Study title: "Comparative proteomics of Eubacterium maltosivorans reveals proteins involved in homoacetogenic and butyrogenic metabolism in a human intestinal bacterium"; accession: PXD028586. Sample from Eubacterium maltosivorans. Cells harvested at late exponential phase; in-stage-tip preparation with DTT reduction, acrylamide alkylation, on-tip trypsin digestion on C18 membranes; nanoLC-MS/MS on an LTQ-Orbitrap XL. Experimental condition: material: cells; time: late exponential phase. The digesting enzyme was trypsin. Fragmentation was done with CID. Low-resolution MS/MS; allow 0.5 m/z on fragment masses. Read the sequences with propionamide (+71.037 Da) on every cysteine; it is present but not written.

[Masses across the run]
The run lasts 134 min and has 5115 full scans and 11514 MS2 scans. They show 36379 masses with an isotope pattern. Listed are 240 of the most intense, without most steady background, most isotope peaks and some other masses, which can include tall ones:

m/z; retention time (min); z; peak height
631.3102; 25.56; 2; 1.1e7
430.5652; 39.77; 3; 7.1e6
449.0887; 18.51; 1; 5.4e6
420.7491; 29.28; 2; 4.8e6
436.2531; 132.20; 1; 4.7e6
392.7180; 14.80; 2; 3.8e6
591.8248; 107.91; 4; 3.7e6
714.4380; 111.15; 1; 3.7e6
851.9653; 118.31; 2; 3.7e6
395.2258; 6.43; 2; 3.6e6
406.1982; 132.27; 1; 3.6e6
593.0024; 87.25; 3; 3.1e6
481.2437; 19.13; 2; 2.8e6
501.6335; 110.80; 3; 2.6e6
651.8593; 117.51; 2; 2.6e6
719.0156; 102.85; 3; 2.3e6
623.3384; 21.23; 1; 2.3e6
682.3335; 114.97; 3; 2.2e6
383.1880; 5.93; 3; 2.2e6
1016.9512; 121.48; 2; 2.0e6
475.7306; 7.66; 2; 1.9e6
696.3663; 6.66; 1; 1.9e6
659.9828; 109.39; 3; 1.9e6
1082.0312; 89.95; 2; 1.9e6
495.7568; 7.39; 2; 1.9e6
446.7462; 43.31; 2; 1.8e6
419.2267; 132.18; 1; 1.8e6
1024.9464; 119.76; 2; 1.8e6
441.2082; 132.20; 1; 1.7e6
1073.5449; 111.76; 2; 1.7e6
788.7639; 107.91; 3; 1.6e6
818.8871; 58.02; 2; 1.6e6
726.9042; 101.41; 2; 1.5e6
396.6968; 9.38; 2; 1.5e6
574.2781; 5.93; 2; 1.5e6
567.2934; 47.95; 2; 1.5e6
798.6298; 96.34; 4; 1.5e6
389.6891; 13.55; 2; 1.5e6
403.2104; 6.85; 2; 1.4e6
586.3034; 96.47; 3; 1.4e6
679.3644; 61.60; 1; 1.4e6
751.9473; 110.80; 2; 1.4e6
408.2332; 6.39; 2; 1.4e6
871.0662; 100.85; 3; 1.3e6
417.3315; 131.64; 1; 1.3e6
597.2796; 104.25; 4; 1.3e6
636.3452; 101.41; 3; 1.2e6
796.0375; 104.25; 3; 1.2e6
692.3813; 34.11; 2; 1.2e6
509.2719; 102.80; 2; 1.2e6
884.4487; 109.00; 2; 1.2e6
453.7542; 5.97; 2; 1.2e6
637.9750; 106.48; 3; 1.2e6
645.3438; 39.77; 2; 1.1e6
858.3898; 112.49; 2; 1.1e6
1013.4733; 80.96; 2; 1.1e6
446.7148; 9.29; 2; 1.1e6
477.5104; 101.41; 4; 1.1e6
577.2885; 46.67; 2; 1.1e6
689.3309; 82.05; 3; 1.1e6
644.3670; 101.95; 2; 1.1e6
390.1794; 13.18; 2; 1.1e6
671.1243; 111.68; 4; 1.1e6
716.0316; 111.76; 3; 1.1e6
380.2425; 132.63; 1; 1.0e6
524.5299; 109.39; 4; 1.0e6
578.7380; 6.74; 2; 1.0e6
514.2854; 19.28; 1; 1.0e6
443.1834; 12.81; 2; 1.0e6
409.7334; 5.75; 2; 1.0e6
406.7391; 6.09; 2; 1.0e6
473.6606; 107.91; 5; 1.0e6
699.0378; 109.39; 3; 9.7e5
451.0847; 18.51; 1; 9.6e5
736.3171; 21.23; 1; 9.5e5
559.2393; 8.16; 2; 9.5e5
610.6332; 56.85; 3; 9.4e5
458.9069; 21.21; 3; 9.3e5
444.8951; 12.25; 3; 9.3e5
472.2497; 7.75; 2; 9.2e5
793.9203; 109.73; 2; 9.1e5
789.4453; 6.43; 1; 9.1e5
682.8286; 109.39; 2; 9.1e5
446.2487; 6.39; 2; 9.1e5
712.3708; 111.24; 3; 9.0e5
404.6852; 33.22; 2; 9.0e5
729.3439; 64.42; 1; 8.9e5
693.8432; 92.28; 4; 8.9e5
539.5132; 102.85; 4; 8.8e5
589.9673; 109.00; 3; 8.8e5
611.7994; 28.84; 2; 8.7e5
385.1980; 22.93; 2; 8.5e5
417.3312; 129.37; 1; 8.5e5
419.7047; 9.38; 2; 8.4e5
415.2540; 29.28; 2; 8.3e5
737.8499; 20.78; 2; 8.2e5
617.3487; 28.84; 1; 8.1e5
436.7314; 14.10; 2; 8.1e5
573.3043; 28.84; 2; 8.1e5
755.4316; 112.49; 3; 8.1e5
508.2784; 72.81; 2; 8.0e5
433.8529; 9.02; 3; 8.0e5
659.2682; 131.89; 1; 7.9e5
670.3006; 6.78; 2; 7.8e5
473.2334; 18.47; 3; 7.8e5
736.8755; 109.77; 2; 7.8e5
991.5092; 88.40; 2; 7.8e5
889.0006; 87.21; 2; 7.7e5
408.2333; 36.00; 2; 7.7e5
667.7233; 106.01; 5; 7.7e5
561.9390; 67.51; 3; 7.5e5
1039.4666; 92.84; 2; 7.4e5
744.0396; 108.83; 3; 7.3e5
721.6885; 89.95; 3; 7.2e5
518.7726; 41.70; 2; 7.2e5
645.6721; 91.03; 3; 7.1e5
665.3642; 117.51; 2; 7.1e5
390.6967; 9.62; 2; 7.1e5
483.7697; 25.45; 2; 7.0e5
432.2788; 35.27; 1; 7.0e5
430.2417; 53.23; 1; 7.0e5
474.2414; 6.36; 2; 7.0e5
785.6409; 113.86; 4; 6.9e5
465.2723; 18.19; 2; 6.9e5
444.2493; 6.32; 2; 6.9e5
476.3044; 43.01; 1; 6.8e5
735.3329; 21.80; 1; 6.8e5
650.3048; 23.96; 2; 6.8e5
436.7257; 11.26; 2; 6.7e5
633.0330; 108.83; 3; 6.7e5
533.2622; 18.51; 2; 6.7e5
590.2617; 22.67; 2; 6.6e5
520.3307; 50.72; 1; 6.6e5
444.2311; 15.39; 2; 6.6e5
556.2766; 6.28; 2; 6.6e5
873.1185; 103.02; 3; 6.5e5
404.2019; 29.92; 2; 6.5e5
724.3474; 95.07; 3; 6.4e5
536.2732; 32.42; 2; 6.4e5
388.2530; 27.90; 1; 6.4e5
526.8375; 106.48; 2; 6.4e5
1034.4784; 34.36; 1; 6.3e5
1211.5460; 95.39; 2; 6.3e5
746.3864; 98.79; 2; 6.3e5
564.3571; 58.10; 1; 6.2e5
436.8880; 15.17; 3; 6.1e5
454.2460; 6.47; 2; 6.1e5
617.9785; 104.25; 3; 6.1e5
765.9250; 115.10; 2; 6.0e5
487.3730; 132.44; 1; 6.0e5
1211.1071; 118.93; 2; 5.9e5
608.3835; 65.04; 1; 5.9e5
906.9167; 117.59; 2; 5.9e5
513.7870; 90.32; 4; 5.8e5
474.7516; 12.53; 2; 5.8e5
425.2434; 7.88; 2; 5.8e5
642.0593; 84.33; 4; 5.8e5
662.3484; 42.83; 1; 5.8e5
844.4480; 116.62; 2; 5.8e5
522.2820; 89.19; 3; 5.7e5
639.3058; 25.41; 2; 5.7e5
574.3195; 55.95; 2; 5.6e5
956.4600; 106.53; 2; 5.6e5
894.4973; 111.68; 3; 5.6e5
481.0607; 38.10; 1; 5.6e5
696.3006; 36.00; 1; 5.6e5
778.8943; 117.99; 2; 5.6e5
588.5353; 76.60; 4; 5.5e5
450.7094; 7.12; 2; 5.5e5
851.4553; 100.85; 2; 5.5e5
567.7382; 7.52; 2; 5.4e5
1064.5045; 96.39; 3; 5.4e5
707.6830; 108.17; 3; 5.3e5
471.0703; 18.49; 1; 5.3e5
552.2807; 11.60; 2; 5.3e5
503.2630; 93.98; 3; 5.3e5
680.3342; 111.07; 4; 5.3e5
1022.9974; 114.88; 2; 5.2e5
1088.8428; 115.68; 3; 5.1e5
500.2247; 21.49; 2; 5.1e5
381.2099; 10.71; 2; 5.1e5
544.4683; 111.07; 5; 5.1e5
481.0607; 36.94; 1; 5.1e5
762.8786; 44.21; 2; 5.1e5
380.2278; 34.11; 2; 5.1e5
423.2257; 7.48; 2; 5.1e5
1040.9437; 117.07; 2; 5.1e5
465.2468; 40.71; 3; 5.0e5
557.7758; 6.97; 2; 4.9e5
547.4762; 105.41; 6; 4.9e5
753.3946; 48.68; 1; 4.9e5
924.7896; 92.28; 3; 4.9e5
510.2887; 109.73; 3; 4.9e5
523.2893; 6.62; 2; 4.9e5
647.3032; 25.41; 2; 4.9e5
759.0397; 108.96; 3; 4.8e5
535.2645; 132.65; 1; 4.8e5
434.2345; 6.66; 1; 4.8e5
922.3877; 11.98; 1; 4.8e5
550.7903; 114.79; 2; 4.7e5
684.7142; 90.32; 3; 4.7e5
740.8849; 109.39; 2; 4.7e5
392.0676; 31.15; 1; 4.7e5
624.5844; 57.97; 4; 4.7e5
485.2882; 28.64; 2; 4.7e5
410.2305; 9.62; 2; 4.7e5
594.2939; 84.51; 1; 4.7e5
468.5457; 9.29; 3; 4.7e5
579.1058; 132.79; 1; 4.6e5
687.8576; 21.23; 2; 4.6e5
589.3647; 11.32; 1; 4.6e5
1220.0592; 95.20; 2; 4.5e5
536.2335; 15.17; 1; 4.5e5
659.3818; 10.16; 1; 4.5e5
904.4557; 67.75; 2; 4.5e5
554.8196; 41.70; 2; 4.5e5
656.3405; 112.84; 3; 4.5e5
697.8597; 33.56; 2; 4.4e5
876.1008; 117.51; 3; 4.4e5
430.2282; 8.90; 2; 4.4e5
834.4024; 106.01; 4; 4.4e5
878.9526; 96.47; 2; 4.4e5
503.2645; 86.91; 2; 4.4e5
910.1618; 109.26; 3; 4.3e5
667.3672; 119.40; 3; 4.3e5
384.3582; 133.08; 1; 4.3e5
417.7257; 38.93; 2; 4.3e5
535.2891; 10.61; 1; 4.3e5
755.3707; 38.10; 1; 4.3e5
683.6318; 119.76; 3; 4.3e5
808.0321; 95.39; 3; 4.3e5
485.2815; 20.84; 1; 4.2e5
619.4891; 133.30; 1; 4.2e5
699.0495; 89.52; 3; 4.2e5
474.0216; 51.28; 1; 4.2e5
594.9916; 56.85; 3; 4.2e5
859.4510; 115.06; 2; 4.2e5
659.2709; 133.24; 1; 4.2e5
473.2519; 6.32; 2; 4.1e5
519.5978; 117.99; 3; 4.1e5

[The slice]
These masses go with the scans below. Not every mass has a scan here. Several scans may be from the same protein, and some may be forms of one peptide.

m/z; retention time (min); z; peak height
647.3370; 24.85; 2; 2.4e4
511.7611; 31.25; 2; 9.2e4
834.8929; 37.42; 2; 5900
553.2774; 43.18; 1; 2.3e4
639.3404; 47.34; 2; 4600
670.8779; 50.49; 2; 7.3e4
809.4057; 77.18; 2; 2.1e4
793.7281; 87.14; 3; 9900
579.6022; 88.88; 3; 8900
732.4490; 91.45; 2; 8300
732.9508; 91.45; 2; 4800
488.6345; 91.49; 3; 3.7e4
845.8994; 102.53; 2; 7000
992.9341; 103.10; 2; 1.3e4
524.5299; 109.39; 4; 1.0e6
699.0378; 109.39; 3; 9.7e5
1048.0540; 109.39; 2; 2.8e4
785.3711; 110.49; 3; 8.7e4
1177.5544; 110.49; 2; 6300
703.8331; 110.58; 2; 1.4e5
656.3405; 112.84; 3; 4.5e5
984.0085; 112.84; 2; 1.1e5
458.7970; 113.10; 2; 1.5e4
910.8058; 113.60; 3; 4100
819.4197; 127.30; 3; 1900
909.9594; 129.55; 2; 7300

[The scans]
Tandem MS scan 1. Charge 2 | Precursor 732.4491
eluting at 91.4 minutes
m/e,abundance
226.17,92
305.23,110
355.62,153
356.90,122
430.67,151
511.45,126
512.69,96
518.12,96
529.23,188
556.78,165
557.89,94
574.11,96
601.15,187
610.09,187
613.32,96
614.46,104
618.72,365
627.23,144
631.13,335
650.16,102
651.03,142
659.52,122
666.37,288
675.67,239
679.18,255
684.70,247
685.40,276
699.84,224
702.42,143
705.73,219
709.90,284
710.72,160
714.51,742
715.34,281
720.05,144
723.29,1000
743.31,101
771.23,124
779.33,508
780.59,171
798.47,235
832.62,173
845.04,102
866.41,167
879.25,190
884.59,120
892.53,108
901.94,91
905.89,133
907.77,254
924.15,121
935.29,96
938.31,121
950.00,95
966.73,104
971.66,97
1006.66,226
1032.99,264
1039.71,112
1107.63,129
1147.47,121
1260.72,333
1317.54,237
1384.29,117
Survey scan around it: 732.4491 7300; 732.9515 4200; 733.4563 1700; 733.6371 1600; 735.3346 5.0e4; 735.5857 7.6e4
Fragment matches:
529.23 → y5
666.37 → y6
779.33 → y7
892.53 → y8
1006.66 → y9
1107.63 → y10
618.72 → y11(2+)
685.40 → b6
798.47 → b7
935.29 → b8
1147.47 → b10
1260.72 → b11
631.13 → b11(2+)
723.29 → precursor-H2O(2+)
First choice: LDKTNIIHVIIGK, probability 99%
From: Large ribosomal subunit protein uL1 (rplA, A0A4P9CC81)

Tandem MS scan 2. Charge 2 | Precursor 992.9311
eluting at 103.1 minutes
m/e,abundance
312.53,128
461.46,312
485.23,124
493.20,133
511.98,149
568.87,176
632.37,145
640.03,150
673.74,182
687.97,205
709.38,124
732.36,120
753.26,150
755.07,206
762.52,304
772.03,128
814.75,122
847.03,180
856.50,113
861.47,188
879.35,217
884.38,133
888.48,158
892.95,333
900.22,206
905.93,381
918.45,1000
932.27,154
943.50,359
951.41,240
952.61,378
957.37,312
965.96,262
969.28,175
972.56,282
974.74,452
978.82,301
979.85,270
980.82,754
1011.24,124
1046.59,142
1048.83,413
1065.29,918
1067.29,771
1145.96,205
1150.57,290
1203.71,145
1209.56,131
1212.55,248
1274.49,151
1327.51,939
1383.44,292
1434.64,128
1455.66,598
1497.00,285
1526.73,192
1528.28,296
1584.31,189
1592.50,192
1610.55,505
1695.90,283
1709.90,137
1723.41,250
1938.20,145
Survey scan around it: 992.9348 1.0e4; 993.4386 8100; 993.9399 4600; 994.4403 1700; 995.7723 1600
Fragment matches:
732.36 → y6
861.47 → y7
918.45 → y8
1065.29 → y9
1212.55 → y10
1327.51 → y11
1455.66 → y13
1526.73 → y14
892.95 → y16(2+)
1067.29 → b10
1610.55 → b15
1723.41 → b16
511.98 → b5-H2O
640.03 → b7-H2O
1592.50 → b15-H2O
755.07 → b8-H2O or y14-H2O(2+)
First choice: EAEEAGADFFGEDEIIDK, probability 99%
From: Large ribosomal subunit protein uL1 (rplA, A0A4P9CC81)

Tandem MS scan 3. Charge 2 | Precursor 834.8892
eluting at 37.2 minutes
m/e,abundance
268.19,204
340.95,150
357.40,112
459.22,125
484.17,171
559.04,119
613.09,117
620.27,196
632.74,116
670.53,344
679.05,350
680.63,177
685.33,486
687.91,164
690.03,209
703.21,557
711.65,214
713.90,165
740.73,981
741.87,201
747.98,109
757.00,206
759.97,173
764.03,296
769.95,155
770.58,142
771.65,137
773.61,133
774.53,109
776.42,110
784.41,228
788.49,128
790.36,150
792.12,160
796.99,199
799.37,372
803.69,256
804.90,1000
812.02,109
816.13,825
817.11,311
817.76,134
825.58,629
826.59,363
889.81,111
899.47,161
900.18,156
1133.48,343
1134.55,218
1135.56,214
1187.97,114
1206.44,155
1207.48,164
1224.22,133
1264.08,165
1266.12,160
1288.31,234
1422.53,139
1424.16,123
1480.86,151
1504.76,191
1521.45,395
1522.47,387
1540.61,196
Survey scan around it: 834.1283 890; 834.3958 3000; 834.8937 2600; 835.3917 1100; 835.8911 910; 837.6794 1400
Fragment matches: none made
First choice: not identified

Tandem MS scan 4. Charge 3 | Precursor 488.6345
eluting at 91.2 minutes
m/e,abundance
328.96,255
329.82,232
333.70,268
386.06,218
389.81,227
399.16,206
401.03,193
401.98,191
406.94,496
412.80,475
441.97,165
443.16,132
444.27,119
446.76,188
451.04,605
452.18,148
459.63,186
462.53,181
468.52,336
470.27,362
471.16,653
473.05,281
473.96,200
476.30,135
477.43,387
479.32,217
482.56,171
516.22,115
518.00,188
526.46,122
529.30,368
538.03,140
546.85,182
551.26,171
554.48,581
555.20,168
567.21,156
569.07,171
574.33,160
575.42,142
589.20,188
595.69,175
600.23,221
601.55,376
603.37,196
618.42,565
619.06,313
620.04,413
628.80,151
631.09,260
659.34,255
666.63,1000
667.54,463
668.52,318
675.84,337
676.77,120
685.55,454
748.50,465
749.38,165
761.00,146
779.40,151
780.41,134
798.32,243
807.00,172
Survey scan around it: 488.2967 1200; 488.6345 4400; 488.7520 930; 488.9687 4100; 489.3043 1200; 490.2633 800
Same neutral mass as scan 1, in a different charge state and at about the same time. Recurring here: that scan's b6, b11(2+), y5, y6 and y11(2+).
Fragment matches:
529.30 → y5
666.63 → y6
446.76 → y8(2+)
554.48 → y10(2+)
618.42 → y11(2+)
412.80 → y11(3+)
675.84 → y12(2+)
685.55 → b6
468.52 → b8(2+)
518.00 → b9(2+)
574.33 → b10(2+)
631.09 → b11(2+)
659.34 → b12(2+)
667.54 → y6 M+1
First choice: LDKTNIIHVIIGK, probability 99%
From: Large ribosomal subunit protein uL1 (rplA, A0A4P9CC81)

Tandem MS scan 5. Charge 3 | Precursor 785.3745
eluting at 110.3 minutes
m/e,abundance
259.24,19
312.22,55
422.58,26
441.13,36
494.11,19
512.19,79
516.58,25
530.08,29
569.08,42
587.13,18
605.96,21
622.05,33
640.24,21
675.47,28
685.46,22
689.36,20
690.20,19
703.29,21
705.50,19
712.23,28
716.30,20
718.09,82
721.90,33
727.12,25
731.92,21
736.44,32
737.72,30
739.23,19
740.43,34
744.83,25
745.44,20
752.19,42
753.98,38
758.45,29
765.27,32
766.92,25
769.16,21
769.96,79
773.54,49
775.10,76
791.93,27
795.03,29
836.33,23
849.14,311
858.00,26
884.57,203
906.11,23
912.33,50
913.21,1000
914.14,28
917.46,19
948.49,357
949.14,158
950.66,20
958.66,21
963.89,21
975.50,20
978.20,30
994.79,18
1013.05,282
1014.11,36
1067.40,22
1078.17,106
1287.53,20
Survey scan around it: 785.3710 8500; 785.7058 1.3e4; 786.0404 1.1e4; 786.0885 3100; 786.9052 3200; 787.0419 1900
Fragment matches:
718.09 → y12(2+)
849.14 → y14(2+)
884.57 → y15(2+)
913.21 → y16(2+)
948.49 → y17(2+)
1013.05 → y18(2+)
530.08 → b5
1067.40 → b10
312.22 → b3-H2O
441.13 → b4-H2O
512.19 → b5-H2O
640.24 → b7-H2O
First choice: EAEEAGADFFGEDEIIDKIQK, probability 99%
From: Large ribosomal subunit protein uL1 (rplA, A0A4P9CC81)

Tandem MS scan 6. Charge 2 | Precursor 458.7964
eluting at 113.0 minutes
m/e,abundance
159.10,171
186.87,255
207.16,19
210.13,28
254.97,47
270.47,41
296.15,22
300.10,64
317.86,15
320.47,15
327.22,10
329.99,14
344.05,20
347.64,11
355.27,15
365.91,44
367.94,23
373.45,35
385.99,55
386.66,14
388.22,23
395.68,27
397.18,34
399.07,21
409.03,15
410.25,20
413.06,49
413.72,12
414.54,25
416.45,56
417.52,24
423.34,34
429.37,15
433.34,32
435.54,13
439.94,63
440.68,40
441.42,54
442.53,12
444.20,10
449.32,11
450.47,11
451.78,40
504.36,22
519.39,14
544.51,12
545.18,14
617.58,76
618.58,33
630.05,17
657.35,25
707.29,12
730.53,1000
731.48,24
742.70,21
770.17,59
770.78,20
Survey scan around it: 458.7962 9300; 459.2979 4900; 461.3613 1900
Fragment matches:
504.36 → y4
730.53 → y6
186.87 → b2
300.10 → b3
657.35 → b6
159.10 → a2
731.48 → y6 M+1
First choice: SVILMLLK, probability 99%
From: Ferredoxin (CPZ25_002050, A0A4P9C4C5)

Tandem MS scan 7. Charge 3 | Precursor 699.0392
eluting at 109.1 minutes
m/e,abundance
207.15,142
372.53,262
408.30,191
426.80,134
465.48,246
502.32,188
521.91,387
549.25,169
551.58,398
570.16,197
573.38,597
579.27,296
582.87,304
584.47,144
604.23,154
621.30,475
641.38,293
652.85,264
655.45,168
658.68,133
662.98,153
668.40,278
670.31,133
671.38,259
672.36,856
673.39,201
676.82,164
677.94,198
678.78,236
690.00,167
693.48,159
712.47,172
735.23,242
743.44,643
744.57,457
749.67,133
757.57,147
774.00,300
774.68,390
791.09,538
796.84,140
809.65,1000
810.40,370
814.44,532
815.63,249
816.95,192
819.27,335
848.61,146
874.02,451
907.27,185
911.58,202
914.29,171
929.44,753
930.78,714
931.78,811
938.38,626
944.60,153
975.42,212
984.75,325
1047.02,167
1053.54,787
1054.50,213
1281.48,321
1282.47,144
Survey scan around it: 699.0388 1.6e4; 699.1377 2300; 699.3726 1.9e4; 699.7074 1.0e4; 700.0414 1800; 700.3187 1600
Fragment matches:
502.32 → y4
573.38 → y5
672.36 → y6
743.44 → y7
814.44 → y8
929.44 → y9
465.48 → y9(2+)
521.91 → y10(2+)
579.27 → y11(2+)
652.85 → y12(2+)
774.00 → y14(2+)
809.65 → y15(2+)
582.87 → y16(3+)
930.78 → y17(2+)
621.30 → y17(3+)
549.25 → b5
938.38 → b8
1053.54 → b9
1281.48 → b11
641.38 → b11(2+)
676.82 → b12(2+)
712.47 → b13(2+)
975.42 → b18(2+)
673.39 → y6 M+1
815.63 → y8 M+1
1054.50 → b9 M+1
1282.47 → b11 M+1
First choice: SFDKAELFDLDAAVAQVKK, probability 99%
From: Large ribosomal subunit protein uL1 (rplA, A0A4P9CC81)

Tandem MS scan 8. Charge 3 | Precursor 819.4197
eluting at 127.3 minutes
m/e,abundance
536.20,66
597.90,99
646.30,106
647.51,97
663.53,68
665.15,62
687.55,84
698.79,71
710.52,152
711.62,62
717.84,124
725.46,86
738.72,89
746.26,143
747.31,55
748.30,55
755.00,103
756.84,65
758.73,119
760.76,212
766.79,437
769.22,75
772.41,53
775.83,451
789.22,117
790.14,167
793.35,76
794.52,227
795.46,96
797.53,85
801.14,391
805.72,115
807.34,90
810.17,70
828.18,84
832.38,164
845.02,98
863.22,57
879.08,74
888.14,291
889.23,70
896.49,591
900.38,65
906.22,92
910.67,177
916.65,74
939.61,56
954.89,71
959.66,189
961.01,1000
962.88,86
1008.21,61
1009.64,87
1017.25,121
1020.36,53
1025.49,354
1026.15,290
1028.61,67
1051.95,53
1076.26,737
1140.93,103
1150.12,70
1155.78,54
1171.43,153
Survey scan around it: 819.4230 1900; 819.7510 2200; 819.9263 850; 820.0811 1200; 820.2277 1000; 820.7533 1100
Fragment matches:
646.30 → y11(2+)
710.52 → y12(2+)
775.83 → y13(2+)
832.38 → y14(2+)
896.49 → y15(2+)
961.01 → y16(2+)
1025.49 → y17(2+)
1076.26 → y18(2+)
717.84 → y18(3+)
766.79 → y19(3+)
536.20 → b5
665.15 → b6
793.35 → b7
807.34 → b14(2+)
1155.78 → b20(2+)
1028.61 → y9-H2O
1020.36 → b9-NH3
First choice: ASFTEEQLMQNMTTLLETIKK, probability 99%
From: Large ribosomal subunit protein uL1 (rplA, A0A4P9CC81)

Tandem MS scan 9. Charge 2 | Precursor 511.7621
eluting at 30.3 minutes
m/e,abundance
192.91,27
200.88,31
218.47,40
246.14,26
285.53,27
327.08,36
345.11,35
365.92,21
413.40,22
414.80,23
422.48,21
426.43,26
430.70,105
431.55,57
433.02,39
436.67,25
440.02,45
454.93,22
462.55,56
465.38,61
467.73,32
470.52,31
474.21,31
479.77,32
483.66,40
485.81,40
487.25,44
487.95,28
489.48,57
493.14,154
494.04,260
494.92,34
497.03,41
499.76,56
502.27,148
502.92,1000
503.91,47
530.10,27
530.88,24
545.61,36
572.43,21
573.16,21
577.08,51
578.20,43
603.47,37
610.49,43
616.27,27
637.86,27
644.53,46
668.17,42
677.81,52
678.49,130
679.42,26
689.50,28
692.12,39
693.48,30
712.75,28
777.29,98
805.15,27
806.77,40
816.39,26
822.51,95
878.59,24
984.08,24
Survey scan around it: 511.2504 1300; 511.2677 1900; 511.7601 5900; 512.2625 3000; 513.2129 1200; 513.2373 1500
Fragment matches:
678.49 → y6
777.29 → y7
345.11 → b4
692.12 → b7
805.15 → b8
430.70 → y8-H2O(2+)
327.08 → b4-H2O
502.92 → precursor-H2O(2+)
679.42 → y6 M+1
First choice: SGTVTMDIAK, probability 99%
From: Large ribosomal subunit protein uL1 (rplA, A0A4P9CC81)

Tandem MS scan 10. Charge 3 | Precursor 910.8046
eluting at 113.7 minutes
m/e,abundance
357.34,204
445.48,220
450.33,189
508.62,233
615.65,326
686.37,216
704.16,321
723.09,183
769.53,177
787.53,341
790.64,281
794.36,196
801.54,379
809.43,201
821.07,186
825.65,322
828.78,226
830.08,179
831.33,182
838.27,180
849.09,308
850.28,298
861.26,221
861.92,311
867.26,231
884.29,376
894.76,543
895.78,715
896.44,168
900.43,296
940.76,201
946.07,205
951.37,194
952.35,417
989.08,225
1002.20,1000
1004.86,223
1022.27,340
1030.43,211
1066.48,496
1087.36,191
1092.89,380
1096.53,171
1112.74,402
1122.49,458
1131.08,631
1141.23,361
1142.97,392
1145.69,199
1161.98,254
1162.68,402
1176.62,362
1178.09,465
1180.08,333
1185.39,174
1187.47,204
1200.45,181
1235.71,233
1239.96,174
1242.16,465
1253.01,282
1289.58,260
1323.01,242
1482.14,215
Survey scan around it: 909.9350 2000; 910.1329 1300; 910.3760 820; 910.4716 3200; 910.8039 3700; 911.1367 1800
Fragment matches:
445.48 → y4
615.65 → y6
686.37 → y7
801.54 → y8
1176.62 → y11
1289.58 → y12
809.43 → y15(2+)
867.26 → y16(2+)
940.76 → y17(2+)
1161.98 → y21(2+)
1022.27 → b17(2+)
1092.89 → b19(2+)
1142.97 → b20(2+)
1178.09 → b21(2+)
1242.16 → b22(2+)
828.78 → b22(3+)
357.34 → y3-NH3
831.33 → b7-H2O
First choice: YQDNLKSFDKAELFDLDAAVAQVK as its M+2 isotope, probability 98%
From: Large ribosomal subunit protein uL1 (rplA, A0A4P9CC81)

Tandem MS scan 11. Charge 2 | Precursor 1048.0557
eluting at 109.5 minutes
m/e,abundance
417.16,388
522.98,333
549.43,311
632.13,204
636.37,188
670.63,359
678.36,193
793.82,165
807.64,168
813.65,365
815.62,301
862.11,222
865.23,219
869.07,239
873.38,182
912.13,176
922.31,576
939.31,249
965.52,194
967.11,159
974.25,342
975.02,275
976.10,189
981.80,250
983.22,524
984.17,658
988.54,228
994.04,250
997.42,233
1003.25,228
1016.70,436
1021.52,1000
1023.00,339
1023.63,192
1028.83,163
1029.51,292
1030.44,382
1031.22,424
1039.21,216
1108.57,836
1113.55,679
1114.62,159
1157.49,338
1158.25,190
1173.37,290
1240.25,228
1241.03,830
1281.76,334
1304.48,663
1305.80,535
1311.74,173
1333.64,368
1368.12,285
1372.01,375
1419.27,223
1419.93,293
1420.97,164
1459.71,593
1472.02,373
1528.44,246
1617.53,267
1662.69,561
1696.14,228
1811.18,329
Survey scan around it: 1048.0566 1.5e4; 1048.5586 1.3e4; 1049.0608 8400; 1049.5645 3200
Fragment matches:
1157.49 → y11
1304.48 → y12
1617.53 → y15
873.38 → y16(2+)
678.36 → b6
1039.21 → precursor-H2O(2+)
First choice: SFDKAELFDLDAAVAQVKK, probability 90%
From: Large ribosomal subunit protein uL1 (rplA, A0A4P9CC81)

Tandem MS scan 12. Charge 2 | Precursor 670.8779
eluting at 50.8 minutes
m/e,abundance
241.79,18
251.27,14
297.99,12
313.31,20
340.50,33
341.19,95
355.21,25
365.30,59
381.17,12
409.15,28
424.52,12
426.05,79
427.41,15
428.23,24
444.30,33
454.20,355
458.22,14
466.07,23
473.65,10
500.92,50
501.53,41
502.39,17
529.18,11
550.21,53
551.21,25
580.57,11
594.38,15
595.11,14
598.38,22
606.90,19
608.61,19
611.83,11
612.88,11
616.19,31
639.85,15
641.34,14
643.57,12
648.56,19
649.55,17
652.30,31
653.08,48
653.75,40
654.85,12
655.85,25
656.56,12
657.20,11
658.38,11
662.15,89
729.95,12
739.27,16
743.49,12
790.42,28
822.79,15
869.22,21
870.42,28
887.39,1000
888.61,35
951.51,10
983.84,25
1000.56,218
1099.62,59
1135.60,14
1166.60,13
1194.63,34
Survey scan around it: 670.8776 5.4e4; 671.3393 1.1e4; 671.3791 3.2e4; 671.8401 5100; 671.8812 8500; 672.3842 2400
Fragment matches:
790.42 → y8
887.39 → y9
1000.56 → y10
500.92 → y10(2+)
1099.62 → y11
550.21 → y11(2+)
341.19 → b4
454.20 → b5
870.42 → y9-NH3
313.31 → a4
662.15 → precursor-H2O(2+)
First choice: GAIVLPNGTGNTVK, probability 90%
From: Large ribosomal subunit protein uL1 (rplA, A0A4P9CC81)

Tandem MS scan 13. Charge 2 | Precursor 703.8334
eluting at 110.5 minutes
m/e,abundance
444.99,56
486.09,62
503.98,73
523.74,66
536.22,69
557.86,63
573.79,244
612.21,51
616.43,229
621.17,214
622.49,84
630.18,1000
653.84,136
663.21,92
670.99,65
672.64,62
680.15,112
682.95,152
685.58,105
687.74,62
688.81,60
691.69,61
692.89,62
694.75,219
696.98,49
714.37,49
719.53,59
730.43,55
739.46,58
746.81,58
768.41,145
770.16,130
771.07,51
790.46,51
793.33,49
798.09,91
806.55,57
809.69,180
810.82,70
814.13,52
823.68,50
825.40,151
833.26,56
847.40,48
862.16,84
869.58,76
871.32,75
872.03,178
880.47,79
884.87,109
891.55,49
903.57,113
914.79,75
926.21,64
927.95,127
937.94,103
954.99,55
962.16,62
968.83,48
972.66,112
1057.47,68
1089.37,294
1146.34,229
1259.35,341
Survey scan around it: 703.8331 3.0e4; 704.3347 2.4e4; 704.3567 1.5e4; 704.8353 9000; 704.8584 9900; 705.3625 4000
Fragment matches:
903.57 → y8
503.98 → b5
825.40 → b8
926.21 → b9
1089.37 → b10
1146.34 → b11
573.79 → b11(2+)
1259.35 → b12
630.18 → b12(2+)
486.09 → b5-H2O
694.75 → precursor-H2O(2+)
First choice: SMADVLAHTYGIE, probability 99%
From: Ferredoxin (CPZ25_002050, A0A4P9C4C5)

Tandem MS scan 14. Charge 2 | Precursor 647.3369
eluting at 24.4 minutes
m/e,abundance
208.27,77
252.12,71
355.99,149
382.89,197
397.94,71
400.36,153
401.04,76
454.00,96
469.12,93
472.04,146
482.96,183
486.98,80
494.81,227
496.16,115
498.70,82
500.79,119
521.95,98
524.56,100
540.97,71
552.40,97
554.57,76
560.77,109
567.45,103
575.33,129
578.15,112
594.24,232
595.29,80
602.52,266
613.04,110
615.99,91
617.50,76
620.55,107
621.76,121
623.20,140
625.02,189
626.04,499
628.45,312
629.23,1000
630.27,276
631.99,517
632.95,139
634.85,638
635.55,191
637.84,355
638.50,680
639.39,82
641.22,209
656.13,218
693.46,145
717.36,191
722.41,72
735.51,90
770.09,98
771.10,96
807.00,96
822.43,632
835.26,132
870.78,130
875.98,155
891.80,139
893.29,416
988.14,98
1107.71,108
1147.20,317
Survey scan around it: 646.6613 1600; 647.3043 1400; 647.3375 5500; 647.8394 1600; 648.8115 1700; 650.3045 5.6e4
Fragment matches:
400.36 → y4
486.98 → y5
822.43 → y8
893.29 → y9
554.57 → y11(2+)
401.04 → b4
472.04 → b5
1147.20 → b12
469.12 → y5-H2O
454.00 → b5-H2O
540.97 → b6-H2O
638.50 → precursor-H2O(2+)
First choice: SVTIASTM[Oxidation]SPGVK, probability 99%
From: Large ribosomal subunit protein uL1 (rplA, A0A4P9CC81)

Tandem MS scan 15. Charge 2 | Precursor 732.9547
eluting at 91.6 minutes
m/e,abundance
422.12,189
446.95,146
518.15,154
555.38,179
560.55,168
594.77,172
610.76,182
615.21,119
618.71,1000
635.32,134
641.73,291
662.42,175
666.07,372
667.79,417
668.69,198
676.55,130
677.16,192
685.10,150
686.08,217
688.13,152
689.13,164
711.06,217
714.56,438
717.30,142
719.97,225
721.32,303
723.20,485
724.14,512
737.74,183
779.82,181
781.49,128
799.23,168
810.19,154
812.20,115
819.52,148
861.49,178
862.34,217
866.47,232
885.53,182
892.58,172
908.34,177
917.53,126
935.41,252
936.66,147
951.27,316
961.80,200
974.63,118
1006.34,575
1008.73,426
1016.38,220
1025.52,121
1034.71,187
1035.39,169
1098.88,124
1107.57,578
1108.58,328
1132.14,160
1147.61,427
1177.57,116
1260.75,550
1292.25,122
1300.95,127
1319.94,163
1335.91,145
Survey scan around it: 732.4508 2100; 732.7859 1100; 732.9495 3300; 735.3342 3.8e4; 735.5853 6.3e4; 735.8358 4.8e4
Fragment matches:
666.07 → y6
892.58 → y8
446.95 → y8(2+)
1006.34 → y9
1107.57 → y10
618.71 → y11(2+)
685.10 → b6
935.41 → b8
1147.61 → b10
1260.75 → b11
917.53 → b8-H2O
723.20 → precursor-H2O(2+)
724.14 → precursor-NH3(2+)
1108.58 → y10 M+1
First choice: LDKTNIIHVIIGK as its M+1 isotope, probability 99%
From: Large ribosomal subunit protein uL1 (rplA, A0A4P9CC81)

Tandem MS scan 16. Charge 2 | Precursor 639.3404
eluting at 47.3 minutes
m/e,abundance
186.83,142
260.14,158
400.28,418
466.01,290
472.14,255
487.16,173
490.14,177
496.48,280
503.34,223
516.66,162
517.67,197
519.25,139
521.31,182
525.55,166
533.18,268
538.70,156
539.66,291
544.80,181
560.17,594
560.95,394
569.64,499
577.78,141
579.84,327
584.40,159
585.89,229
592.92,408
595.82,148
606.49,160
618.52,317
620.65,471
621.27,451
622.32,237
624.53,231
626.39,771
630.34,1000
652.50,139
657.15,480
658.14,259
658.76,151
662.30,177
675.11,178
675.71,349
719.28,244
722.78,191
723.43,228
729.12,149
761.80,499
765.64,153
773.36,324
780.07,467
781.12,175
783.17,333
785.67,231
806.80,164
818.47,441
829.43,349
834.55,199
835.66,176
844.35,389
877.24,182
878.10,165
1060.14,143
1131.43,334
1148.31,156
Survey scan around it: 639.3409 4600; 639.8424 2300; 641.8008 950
Compared with scan 14, this peptide measures about 15.99 Da lighter. The peaks in common include scan 14's b5, y4 and y5. Moved by the same mass: scan 14's b12 to 1131.43, y9 to 877.24.
Fragment matches:
400.28 → y4
487.16 → y5
618.52 → y6
719.28 → y7
877.24 → y9
595.82 → y12(2+)
472.14 → b5
1131.43 → b12
773.36 → b8-H2O
260.14 → a3
630.34 → precursor-H2O(2+)
First choice: SVTIASTMSPGVK, probability 99%
From: Large ribosomal subunit protein uL1 (rplA, A0A4P9CC81)

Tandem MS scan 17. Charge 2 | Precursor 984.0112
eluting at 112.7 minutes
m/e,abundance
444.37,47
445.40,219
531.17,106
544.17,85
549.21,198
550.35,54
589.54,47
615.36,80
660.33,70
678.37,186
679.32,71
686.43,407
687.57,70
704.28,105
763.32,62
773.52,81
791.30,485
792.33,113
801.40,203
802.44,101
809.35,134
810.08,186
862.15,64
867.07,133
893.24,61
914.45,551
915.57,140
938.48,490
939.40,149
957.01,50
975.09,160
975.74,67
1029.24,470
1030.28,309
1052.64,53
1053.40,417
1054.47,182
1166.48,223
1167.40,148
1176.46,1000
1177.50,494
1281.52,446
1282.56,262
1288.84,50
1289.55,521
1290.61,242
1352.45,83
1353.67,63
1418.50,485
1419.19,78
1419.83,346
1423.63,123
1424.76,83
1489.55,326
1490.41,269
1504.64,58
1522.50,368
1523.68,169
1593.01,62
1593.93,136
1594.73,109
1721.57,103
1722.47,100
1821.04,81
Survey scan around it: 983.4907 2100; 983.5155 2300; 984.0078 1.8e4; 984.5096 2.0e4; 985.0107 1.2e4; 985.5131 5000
Compared with scan 7, this peptide measures about 128.09 Da lighter. Recurring here: that scan's b5, b8, b9 and b11. Moved by the same mass: scan 7's y5 to 445.40 (y4 here), y6 to 544.17 (y5 here), y7 to 615.36 (y6 here), y8 to 686.43 (y7 here), y9 to 801.40 (y8 here).
Fragment matches:
445.40 → y4
544.17 → y5
615.36 → y6
686.43 → y7
801.40 → y8
914.45 → y9
1029.24 → y10
1176.46 → y11
1289.55 → y12
1418.50 → y13
1489.55 → y14
809.35 → y15(2+)
867.07 → y16(2+)
549.21 → b5
678.37 → b6
791.30 → b7
938.48 → b8
1053.40 → b9
1166.48 → b10
1281.52 → b11
1352.45 → b12
1423.63 → b13
1522.50 → b14
1593.93 → b15
1721.57 → b16
1821.04 → b17
531.17 → b5-H2O
660.33 → b6-H2O
1504.64 → b14-H2O
763.32 → a7
975.09 → precursor-H2O(2+)
975.74 → precursor-NH3(2+)
550.35 → b5 M+1
679.32 → b6 M+1
687.57 → y7 M+1
792.33 → b7 M+1
802.44 → y8 M+1
915.57 → y9 M+1
939.40 → b8 M+1
1030.28 → y10 M+1
1054.47 → b9 M+1
1167.40 → b10 M+1
1177.50 → y11 M+1
1282.56 → b11 M+1
1290.61 → y12 M+1
1424.76 → b13 M+1
1490.41 → y14 M+1
1523.68 → b14 M+1
1594.73 → b15 M+1
1722.47 → b16 M+1
First choice: SFDKAELFDLDAAVAQVK, probability 99%
From: Large ribosomal subunit protein uL1 (rplA, A0A4P9CC81)

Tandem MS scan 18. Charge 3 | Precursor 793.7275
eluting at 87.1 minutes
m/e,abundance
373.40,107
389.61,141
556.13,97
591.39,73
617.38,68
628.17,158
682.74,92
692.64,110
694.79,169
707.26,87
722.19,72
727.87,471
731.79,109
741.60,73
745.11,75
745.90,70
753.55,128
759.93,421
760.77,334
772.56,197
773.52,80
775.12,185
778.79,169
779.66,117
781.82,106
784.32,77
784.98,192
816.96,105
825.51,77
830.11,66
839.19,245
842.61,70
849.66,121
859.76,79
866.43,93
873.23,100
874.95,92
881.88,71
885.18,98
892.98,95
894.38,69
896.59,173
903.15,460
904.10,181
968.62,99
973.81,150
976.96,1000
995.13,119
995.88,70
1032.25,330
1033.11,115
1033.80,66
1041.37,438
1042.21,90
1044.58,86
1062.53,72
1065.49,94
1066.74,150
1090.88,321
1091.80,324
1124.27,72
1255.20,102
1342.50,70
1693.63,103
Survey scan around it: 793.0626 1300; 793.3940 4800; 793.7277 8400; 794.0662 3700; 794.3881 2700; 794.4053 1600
Fragment matches: none made
First choice: no reliable match

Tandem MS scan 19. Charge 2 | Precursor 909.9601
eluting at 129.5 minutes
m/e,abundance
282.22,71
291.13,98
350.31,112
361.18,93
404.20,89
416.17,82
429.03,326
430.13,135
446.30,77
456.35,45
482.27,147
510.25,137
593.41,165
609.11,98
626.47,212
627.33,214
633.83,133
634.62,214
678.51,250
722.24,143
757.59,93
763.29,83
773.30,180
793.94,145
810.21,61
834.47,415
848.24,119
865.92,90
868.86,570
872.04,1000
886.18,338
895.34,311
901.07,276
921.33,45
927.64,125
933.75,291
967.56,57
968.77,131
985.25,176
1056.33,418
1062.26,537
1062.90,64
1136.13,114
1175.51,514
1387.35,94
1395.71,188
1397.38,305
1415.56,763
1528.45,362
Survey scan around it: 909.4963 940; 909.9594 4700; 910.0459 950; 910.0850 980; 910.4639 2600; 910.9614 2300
Fragment matches:
291.13 → y3
404.20 → y4
763.29 → y7
834.47 → y8
1062.26 → y10
1175.51 → y11
810.21 → y15(2+)
886.18 → b8
985.25 → b9
1056.33 → b10
1415.56 → b13
1528.45 → b14
967.56 → b9-H2O
1397.38 → b13-H2O
901.07 → precursor-H2O(2+)
First choice: VTNDDVIEVAEMVLSGK, probability 99%
From: Acetylglutamate kinase (argB, A0A4P9C716)

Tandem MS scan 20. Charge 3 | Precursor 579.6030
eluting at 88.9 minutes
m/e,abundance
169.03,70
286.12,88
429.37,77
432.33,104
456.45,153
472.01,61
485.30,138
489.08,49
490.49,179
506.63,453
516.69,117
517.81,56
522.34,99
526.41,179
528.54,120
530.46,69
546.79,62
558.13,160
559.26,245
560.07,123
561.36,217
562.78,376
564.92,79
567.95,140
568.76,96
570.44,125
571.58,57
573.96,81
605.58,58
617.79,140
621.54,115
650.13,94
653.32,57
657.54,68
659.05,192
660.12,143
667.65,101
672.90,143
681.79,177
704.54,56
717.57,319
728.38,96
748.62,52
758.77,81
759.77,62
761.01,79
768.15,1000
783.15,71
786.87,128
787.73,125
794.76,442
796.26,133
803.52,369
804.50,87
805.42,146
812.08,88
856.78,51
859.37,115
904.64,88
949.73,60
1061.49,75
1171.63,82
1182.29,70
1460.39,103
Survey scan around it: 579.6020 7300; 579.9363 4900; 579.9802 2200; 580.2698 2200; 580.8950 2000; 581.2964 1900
Fragment matches:
528.54 → y4
657.54 → y5
429.37 → y7(2+)
681.79 → y11(2+)
717.57 → y12(2+)
768.15 → y13(2+)
803.52 → y14(2+)
489.08 → b5
605.58 → b11(2+)
796.26 → b14(2+)
672.90 → y11-H2O(2+)
286.12 → b3-H2O
786.87 → b14-H2O(2+)
506.63 → y13-H2O(3+) or y13-NH3(3+)
794.76 → y14-H2O(2+) or y14-NH3(2+)
573.96 → precursor-H2O(3+)
First choice: MATANFDESIEMHIK, probability 99%
From: Large ribosomal subunit protein uL1 (rplA, A0A4P9CC81)

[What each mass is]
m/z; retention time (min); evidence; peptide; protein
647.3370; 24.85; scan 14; SVTIASTM[Oxidation]SPGVK; rplA
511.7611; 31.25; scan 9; SGTVTMDIAK; rplA
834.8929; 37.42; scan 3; unassigned; -
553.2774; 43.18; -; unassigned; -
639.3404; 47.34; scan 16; SVTIASTMSPGVK; rplA
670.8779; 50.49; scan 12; GAIVLPNGTGNTVK; rplA
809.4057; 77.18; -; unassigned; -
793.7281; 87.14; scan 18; unassigned; -
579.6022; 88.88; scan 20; MATANFDESIEMHIK; rplA
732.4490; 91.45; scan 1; LDKTNIIHVIIGK; rplA
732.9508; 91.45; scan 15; LDKTNIIHVIIGK as its M+1 isotope; rplA
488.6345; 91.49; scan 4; LDKTNIIHVIIGK; rplA
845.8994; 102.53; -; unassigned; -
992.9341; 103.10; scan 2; EAEEAGADFFGEDEIIDK; rplA
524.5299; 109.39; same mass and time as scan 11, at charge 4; SFDKAELFDLDAAVAQVKK; rplA
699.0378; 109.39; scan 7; SFDKAELFDLDAAVAQVKK; rplA
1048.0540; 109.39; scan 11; SFDKAELFDLDAAVAQVKK; rplA
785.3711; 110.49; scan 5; EAEEAGADFFGEDEIIDKIQK; rplA
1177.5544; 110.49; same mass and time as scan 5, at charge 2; EAEEAGADFFGEDEIIDKIQK; rplA
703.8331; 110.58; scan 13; SMADVLAHTYGIE; Ferredoxin (A0A4P9C4C5)
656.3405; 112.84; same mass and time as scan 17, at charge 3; SFDKAELFDLDAAVAQVK; rplA
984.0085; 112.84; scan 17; SFDKAELFDLDAAVAQVK; rplA
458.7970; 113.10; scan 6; SVILMLLK; Ferredoxin (A0A4P9C4C5)
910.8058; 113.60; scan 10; YQDNLKSFDKAELFDLDAAVAQVK as its M+2 isotope; rplA
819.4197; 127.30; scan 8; ASFTEEQLMQNMTTLLETIKK; rplA
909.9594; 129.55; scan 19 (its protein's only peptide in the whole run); VTNDDVIEVAEMVLSGK; argB (rests on one peptide)

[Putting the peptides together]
- Scans 1, 2, 4, 5, 7, 8, 9, 10, 11, 12, 14, 15, 16, 17 and 20: 11 peptides of Large ribosomal subunit protein uL1 (rplA, A0A4P9CC81). These scans cover residues 7-46, 60-73, 85-105, 142-151, 165-198 and 211-223 of its 229 residues.
- Scans 6 and 13: 2 peptides of Ferredoxin (CPZ25_002050, A0A4P9C4C5). These scans cover residues 85-92 and 235-247 of its 247 residues.